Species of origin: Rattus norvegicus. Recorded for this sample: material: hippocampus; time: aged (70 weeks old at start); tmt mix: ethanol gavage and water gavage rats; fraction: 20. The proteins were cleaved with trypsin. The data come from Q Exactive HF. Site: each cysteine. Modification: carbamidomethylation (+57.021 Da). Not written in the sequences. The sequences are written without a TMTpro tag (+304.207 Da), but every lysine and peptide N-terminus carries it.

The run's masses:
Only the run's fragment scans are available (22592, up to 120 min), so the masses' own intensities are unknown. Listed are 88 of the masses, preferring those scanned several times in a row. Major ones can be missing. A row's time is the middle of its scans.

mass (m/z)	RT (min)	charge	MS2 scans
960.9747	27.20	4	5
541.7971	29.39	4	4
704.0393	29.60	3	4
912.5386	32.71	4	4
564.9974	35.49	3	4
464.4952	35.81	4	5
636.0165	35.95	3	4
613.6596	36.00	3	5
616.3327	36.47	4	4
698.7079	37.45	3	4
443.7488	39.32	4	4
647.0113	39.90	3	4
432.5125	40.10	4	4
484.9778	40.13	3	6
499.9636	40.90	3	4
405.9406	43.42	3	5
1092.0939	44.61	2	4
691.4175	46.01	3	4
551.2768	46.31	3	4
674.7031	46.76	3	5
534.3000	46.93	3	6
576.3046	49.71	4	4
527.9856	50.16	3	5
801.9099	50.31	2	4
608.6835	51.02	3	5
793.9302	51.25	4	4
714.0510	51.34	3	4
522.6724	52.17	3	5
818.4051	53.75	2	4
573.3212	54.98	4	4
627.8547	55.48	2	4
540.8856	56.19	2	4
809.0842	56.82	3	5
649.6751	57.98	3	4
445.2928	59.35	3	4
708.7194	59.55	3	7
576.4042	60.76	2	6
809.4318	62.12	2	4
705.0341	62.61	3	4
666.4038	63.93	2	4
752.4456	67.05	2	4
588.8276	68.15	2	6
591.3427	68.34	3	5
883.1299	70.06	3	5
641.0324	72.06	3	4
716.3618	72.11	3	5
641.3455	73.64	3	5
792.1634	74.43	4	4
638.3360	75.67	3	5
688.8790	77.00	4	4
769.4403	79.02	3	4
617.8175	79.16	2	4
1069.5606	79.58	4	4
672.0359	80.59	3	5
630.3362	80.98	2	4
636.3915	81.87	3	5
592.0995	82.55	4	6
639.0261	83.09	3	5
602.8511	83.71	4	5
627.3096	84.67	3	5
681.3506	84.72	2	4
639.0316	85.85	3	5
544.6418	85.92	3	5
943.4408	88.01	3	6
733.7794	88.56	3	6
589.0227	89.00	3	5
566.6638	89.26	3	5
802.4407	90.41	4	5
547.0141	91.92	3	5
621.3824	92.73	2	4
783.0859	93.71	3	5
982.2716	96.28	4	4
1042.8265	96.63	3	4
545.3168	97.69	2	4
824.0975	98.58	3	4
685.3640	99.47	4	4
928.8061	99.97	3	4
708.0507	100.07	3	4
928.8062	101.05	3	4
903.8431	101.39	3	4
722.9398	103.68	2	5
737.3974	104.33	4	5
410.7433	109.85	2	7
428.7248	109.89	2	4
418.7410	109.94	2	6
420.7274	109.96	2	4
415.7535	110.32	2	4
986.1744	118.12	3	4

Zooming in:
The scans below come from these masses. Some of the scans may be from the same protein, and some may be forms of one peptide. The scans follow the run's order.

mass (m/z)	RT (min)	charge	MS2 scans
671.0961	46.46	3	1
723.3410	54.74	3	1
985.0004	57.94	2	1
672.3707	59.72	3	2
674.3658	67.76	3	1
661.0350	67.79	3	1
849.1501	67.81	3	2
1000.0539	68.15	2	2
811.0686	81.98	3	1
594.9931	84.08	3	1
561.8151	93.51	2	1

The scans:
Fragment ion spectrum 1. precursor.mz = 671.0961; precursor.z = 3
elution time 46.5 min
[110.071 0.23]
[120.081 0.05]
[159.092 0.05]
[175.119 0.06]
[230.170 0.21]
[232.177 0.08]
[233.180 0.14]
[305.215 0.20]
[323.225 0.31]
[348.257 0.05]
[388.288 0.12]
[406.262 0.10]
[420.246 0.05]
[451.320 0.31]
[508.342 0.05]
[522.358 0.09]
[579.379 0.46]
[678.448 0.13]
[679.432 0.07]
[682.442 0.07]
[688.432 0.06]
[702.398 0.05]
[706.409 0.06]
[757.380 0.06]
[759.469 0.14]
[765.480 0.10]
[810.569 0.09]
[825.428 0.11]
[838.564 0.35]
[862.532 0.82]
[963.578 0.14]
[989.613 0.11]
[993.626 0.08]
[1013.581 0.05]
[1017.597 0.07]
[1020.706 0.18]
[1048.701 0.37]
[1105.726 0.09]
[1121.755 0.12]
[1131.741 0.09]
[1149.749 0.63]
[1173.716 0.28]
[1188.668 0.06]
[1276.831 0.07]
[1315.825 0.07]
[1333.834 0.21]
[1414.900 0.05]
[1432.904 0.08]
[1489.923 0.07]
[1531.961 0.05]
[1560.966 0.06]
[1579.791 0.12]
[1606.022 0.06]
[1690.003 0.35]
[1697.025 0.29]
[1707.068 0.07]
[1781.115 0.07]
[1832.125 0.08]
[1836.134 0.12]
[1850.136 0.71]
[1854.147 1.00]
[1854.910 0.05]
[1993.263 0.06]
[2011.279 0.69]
Matched peaks:
451.32 y1 +K
522.36 y2 +A
579.38 y3 +G
678.45 y4 +V
765.48 y5 +S
862.53 y6 +P
963.58 y7 +T
1173.72 y9 +PL
1606.02 y10 +K
406.26 b1 +T
838.56 b2 +K
1048.70 b4 +PL
1149.75 b5 +T
1333.83 b7 +PS
1432.90 b8 +V
1489.92 b9 +G
1560.97 b10 +A
1131.74 b5-H2O
1315.83 b7-H2O
1414.90 b8-H2O
810.57 a2
1020.71 a4
1121.76 a5
2011.28 p
305.22 whole tag
Top hit: TKPLTPSVGAK - 99%
Source protein: Cyclin-dependent kinase 13 (Cdk13, A0A8I6AEX0)

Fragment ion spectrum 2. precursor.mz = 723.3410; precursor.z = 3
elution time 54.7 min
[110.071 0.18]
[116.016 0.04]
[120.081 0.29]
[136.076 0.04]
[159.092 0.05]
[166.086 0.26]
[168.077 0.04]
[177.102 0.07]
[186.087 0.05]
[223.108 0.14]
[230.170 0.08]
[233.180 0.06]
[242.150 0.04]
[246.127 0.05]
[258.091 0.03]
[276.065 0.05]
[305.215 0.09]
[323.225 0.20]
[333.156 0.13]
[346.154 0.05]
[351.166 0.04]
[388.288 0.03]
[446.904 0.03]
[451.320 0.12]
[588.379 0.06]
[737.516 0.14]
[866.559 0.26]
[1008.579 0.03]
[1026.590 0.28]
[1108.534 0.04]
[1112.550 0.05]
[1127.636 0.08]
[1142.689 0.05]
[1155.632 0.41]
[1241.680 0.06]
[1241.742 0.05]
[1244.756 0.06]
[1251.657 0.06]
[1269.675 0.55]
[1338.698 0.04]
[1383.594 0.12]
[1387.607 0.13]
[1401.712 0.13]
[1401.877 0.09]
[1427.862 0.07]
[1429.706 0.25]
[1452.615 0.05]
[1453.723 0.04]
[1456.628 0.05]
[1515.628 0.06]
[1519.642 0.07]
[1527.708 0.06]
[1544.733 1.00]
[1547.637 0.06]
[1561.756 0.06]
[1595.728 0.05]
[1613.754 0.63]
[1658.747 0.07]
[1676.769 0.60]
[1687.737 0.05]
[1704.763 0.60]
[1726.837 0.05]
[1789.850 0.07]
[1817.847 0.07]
Matched peaks:
166.09 y1 +F
223.11 y2 +G
351.17 y3 +Q
737.52 b1 +K
866.56 b2 +E
1026.59 b3 +C
1155.63 b4 +E
1269.68 b5 +N
1429.71 b6 +C
1544.73 b7 +D
1704.76 b8 +C
1817.85 b9 +L
333.16 y3-H2O
1008.58 b3-H2O
1251.66 b5-H2O
1527.71 b7-NH3
1687.74 b8-NH3
1127.64 a4
1241.68 a5
1401.71 a6
1676.77 a8
1789.85 a9
186.09 int QG
242.15 int LQ
276.07 int CD
120.08 immonium F
305.22 whole tag
Top hit: KECENCDCLQGF - 99%
Source protein: Tubulin beta-3 chain (Tubb3, Q4QRB4)

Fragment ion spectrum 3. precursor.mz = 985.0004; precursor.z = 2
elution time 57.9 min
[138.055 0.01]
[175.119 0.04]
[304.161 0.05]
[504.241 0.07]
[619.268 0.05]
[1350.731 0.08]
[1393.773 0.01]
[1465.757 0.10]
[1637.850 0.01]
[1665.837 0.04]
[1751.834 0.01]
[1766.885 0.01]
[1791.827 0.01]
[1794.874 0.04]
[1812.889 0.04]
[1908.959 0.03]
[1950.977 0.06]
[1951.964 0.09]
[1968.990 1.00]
Matched peaks:
175.12 y1 +R
304.16 y2 +E
504.24 y4 +AE
619.27 y5 +D
1350.73 b9
1465.76 b10 +D
1665.84 b12 +AE
1794.87 b13 +E
1637.85 a12
1766.89 a13
1968.99 p
Top hit: IQVLQQQADDAEER with a sodium ion in place of a proton (+21.982 Da) (unlocalised) - 40% / another sequence or form - 60%
Source protein: Tropomyosin alpha-3 chain (Tpm3, Q63610), if the peptide is right

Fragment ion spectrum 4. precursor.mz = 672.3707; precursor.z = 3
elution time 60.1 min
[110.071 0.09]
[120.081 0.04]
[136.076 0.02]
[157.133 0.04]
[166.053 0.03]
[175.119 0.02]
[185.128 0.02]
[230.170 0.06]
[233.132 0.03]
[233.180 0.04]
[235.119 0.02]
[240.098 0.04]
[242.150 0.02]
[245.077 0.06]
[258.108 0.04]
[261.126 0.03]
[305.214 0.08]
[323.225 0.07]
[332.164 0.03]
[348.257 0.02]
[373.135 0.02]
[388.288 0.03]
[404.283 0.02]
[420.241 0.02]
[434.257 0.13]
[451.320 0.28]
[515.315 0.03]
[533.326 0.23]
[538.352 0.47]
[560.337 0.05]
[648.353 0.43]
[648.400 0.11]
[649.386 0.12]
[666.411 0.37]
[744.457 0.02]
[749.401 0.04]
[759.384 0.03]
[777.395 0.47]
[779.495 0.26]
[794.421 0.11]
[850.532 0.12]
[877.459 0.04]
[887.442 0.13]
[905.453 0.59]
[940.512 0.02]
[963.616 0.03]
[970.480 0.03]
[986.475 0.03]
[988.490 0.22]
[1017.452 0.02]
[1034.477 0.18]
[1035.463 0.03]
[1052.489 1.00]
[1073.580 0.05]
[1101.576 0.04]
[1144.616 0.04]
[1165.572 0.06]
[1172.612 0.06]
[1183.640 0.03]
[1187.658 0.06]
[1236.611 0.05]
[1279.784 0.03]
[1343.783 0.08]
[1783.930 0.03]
Matched peaks:
451.32 y1 +K
538.35 y2 +S
666.41 y3 +Q
779.50 y4 +I
850.53 y5 +A
963.62 y6 +L
434.26 b1 +E
533.33 b2 +V
648.35 b3 +D
777.40 b4 +E
905.45 b5 +Q
1052.49 b6 +M[+15.9949]
1165.57 b7 +L
1236.61 b8 +A
648.40 y3-H2O
649.39 y3-NH3
515.32 b2-H2O
759.38 b4-H2O
887.44 b5-H2O
988.49 b6-CH4SO
1034.48 b6-H2O
1035.46 b6-NH3
1101.58 b7-CH4SO
1172.61 b8-CH4SO
749.40 a4
877.46 a5
157.13 int LA-CO
185.13 int LA
233.13 int M[+15.9949]L-CO
240.10 int EQ-H2O
242.15 int IQ
245.08 int DE
258.11 int EQ
261.13 int M[+15.9949]L
332.16 int M[+15.9949]LA
373.14 int DEQ
305.21 whole tag
Top hit: EVDEQM[+15.9949]LAIQSK - 99%
Source protein: Tubulin beta-3 chain (Tubb3, Q4QRB4)

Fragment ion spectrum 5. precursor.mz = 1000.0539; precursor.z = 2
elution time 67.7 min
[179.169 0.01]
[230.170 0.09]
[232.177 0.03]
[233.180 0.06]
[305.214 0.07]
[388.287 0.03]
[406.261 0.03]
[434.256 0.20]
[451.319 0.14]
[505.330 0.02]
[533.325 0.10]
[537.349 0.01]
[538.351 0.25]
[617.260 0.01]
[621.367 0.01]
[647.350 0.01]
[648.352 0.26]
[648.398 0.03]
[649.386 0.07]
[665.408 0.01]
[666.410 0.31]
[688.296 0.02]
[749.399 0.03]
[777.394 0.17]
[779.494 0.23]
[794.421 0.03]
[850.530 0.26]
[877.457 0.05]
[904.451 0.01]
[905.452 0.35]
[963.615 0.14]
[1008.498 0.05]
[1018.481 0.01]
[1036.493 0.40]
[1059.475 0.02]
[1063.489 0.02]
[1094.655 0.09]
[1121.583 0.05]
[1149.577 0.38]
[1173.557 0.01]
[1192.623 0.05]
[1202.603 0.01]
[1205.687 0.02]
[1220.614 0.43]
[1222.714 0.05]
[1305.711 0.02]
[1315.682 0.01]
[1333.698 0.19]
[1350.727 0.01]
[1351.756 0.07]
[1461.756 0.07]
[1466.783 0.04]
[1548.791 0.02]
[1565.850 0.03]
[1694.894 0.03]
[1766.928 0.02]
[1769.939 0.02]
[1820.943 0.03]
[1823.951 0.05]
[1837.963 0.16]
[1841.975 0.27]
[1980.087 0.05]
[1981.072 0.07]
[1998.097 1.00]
Compared with scan 4, the neutral mass is about 16.00 Da lighter. The peaks in common include that scan's b4, b5, y1, y2, y3, y4, y5 and y6. Moved by the same mass: scan 4's b6 to 1036.49, b7 to 1149.58, b8 to 1220.61.
Matched peaks:
451.32 y1 +K
538.35 y2 +S
666.41 y3 +Q
779.49 y4 +I
850.53 y5 +A
963.62 y6 +L
1094.66 y7 +M
1222.71 y8 +Q
1351.76 y9 +E
1466.78 y10 +D
1565.85 y11 +V
434.26 b1 +E
533.33 b2 +V
648.35 b3 +D
777.39 b4 +E
905.45 b5 +Q
1036.49 b6 +M
1149.58 b7 +L
1220.61 b8 +A
1333.70 b9 +I
1461.76 b10 +Q
1548.79 b11 +S
648.40 y3-H2O
649.39 y3-NH3
1205.69 y8-NH3
1018.48 b6-H2O
1202.60 b8-H2O
1315.68 b9-H2O
406.26 a1
505.33 a2
749.40 a4
877.46 a5
1008.50 a6
1121.58 a7
1192.62 a8
1305.71 a9
305.21 whole tag
Top hit: EVDEQMLAIQSK - 99%
Source protein: Tubulin beta-3 chain (Tubb3, Q4QRB4)

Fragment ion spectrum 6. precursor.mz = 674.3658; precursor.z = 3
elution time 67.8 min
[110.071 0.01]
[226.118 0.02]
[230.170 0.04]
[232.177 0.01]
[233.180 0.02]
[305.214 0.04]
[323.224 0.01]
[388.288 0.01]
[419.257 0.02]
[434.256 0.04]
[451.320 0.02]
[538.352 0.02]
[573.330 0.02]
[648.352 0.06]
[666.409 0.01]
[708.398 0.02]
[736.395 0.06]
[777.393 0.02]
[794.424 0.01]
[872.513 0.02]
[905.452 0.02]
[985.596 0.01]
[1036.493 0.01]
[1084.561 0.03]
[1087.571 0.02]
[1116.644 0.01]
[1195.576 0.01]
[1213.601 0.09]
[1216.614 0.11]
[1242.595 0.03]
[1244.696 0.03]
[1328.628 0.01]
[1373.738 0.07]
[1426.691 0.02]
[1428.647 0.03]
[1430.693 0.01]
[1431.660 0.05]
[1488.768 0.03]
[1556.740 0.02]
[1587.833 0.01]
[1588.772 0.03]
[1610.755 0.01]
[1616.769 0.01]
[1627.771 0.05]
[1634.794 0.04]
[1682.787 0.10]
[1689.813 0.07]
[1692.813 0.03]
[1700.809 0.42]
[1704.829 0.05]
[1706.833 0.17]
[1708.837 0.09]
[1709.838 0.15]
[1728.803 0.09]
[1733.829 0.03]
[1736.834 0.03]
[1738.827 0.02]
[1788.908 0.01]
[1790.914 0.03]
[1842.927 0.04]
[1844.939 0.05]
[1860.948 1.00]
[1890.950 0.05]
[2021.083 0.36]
Matched peaks: none
Top hit: unidentified

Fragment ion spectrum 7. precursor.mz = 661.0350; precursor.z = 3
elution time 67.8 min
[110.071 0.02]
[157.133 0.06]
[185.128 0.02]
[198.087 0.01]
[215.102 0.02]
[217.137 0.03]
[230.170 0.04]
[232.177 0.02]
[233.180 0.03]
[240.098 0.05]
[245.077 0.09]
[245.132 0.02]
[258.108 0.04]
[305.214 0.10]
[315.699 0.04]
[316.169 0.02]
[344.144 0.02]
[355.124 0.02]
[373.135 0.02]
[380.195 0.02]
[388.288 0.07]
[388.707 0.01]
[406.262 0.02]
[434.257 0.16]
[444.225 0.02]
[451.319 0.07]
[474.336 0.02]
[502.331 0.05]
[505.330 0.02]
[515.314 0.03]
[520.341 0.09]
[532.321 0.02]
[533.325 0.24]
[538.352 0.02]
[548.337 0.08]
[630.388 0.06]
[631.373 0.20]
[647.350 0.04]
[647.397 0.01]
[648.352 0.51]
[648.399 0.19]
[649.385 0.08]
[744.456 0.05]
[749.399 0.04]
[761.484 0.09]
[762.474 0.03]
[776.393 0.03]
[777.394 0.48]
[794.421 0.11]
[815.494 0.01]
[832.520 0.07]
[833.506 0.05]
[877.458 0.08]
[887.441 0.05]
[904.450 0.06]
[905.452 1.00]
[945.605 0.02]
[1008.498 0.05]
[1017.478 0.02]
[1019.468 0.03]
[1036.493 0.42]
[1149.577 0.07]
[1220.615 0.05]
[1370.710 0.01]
Relative to scan 5, this peptide measures about 18.01 Da lighter. Recurring here: scan 5's b2, b3, b4, b5, b6, b7, b8 and y1. Shifted by that mass: scan 5's y2 to 520.34, y3 to 648.40, y4 to 761.48, y5 to 832.52, y6 to 945.61.
Matched peaks:
451.32 y1 +K
520.34 y2 +S[-18.0106]
648.40 y3 +Q
761.48 y4 +I
832.52 y5 +A
945.61 y6 +L
434.26 b1 +E
533.33 b2 +V
648.35 b3 +D
777.39 b4 +E
905.45 b5 +Q
1036.49 b6 +M
1149.58 b7 +L
1220.62 b8 +A
502.33 y2-H2O
630.39 y3-H2O
631.37 y3-NH3
315.70 y3-H2O 2+
744.46 y4-NH3
815.49 y5-NH3
515.31 b2-H2O
887.44 b5-H2O
1019.47 b6-NH3
406.26 a1
505.33 a2
749.40 a4
877.46 a5
1008.50 a6
157.13 int LA-CO
185.13 int LA
198.09 int QS[-18.0106]
215.10 int VD
217.14 int ML-CO
240.10 int EQ-H2O
245.08 int DE
245.13 int ML
258.11 int EQ
316.17 int MLA
344.14 int VDE
355.12 int DEQ-H2O
373.14 int DEQ
444.23 int QMLA
305.21 whole tag
Top hit: EVDEQMLAIQS[-18.0106]K - 90%
Source protein: Tubulin beta-3 chain (Tubb3, Q4QRB4)

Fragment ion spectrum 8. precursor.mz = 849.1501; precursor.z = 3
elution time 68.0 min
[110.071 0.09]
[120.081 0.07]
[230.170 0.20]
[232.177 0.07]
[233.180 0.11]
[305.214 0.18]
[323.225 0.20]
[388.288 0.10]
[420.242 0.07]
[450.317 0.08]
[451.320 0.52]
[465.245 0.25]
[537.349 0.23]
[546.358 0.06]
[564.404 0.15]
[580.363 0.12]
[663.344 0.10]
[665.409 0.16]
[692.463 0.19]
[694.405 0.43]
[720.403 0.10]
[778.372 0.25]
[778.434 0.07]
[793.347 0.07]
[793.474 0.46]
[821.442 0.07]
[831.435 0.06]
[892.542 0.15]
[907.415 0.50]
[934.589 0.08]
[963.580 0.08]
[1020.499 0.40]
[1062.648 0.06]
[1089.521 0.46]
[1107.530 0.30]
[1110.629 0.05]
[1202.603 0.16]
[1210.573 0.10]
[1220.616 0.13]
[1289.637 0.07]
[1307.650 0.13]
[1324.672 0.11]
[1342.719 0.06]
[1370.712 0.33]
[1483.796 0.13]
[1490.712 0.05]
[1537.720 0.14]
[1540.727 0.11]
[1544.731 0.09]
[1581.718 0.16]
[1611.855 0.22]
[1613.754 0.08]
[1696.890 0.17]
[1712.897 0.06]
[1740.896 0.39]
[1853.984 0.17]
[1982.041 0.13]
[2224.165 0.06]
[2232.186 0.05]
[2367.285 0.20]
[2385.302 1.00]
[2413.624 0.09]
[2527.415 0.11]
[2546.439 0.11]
Matched peaks:
451.32 y1 +K
564.40 y2 +L
692.46 y3 +Q
934.59 y5 +EI
1062.65 y6 +Q
420.24 b1 +D
1110.63 b4 +EEK
1370.71 b6 +ME
1483.80 b7 +L
1611.86 b8 +Q
1740.90 b9 +E
1853.98 b10 +I
1982.04 b11 +Q
1342.72 a6
1712.90 a9
305.21 whole tag
Top hit: DEEKMELQEIQLK - 55% / DEEKMEIQEIQLK - 40%
The I/L forms fit the peaks equally well.
Source protein: Tropomyosin alpha-3 chain (Tpm3, Q63610) (or a close relative)
Likely co-fragmented peptide: CPTDELSLSNCAVVNEK (3+, m/z 848.77): y2 580.36, b3 663.34, y3 694.41, b4 778.37, y4 793.47, y5 892.54, b5 907.42, y6 963.58, b6 1020.50, b7 1107.53, b8 1220.62, b9 1307.65, b11 1581.72

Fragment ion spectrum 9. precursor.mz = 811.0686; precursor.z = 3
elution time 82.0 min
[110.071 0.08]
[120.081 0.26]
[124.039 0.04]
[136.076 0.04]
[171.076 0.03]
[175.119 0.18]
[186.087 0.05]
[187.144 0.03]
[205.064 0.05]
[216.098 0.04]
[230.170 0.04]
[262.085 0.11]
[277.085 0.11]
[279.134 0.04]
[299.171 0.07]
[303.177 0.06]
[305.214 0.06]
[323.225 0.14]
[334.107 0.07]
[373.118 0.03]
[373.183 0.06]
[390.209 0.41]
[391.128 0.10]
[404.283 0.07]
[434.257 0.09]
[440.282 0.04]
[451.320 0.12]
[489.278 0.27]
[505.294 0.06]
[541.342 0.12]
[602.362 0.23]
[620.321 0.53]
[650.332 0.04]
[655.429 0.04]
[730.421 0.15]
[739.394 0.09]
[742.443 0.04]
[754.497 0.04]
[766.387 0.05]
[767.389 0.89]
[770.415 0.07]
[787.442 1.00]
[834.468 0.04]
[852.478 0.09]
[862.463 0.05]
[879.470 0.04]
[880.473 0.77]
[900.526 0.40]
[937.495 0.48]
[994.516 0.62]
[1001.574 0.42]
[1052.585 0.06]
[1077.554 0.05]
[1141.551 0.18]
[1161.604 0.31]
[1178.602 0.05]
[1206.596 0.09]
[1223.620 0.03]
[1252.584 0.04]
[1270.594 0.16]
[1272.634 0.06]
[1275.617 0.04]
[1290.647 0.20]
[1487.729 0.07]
Matched peaks:
175.12 y1 +R
303.18 y2 +Q
390.21 y3 +S
489.28 y4 +V
602.36 y5 +I
730.42 y6 +Q
787.44 y7 +G
900.53 y8 +L
1001.57 y9 +T
1161.60 y10 +C
1290.65 y11 +E
434.26 b1 +E
505.29 b2 +A
620.32 b3 +D
767.39 b4 +F
880.47 b5 +L
937.50 b6 +G
994.52 b7 +G
1141.55 b8 +M[+15.9949]
1270.59 b9 +E
373.18 y3-NH3
770.42 y7-NH3
1272.63 y11-H2O
1487.73 y14-CH4SO
862.46 b5-H2O
1077.55 b8-CH4SO
1206.60 b9-CH4SO
1252.58 b9-H2O
739.39 a4
852.48 a5
186.09 int GQ
205.06 int GM[+15.9949]
216.10 int SQ
262.09 int CT
277.09 int M[+15.9949]E
299.17 int LGQ
334.11 int GM[+15.9949]E
373.12 int ECT-H2O
391.13 int ECT
120.08 immonium F
305.21 whole tag
Top hit: EADFLGGM[+15.9949]ECTLGQIVSQR - 99%
Source protein: Copine 4 (Cpne4, A0ABK0LVU1)

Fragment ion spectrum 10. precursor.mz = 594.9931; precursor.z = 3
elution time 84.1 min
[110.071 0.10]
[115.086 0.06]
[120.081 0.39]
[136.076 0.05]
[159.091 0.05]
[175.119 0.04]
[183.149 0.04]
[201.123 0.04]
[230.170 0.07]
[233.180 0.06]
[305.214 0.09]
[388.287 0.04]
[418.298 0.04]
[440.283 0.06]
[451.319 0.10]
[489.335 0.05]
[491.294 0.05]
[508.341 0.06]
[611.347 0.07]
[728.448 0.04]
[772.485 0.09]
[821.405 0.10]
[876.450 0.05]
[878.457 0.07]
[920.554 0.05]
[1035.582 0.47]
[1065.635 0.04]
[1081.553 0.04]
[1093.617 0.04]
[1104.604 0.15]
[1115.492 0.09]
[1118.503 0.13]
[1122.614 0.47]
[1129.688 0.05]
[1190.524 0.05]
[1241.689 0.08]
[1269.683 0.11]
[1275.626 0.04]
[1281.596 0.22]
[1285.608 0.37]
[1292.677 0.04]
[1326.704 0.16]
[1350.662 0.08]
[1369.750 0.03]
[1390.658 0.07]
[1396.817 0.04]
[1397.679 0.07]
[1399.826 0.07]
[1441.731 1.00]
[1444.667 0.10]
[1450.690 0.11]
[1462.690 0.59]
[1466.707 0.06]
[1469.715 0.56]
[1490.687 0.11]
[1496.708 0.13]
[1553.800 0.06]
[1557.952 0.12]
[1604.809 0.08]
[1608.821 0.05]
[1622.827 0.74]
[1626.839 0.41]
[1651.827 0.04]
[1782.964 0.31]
Matched peaks: none
Top hit: no confident match

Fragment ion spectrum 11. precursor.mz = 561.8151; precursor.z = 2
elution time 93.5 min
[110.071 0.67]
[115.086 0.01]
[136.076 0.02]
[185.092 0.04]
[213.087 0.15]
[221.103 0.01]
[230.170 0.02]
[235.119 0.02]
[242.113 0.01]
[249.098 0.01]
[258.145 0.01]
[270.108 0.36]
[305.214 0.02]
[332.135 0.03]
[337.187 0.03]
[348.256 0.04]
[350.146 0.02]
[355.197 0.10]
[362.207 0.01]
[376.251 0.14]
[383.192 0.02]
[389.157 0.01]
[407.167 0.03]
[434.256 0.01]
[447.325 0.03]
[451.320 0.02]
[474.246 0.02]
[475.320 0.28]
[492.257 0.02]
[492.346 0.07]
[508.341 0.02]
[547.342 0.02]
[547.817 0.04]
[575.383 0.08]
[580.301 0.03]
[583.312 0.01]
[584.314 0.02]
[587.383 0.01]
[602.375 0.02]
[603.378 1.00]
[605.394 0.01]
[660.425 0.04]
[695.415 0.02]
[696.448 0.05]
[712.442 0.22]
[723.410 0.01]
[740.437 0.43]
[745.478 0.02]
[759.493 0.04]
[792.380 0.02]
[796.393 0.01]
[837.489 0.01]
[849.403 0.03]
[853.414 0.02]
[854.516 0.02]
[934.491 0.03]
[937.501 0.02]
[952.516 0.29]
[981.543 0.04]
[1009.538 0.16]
Matched peaks: none
Top hit: unassigned

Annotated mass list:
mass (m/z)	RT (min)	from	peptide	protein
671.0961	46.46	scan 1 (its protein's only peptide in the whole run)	TKPLTPSVGAK	Cdk13 (rests on one peptide)
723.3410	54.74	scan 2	KECENCDCLQGF	Tubb3
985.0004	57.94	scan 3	IQVLQQQADDAEER and a sodium ion in place of a proton (+21.982 Da), position not fixed by the fragments (only a guess)	Tpm3, if the peptide is right
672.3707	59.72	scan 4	EVDEQM[+15.9949]LAIQSK	Tubb3
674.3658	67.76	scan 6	not assigned	-
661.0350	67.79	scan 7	EVDEQMLAIQS[-18.0106]K	Tubb3
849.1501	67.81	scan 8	DEEKMELQEIQLK (I or L uncertain)	Tpm3 (or a close relative)
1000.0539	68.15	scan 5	EVDEQMLAIQSK	Tubb3
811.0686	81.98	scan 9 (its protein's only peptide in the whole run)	EADFLGGM[+15.9949]ECTLGQIVSQR	Cpne4 (rests on one peptide)
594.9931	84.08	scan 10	not assigned	-
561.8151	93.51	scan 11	not assigned	-

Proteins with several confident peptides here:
- Scans 2, 4, 5 and 7: 2 peptides of Tubulin beta-3 chain (Tubb3, Q4QRB4). These scans cover residues 122-133 and 325-336 of its 450 residues.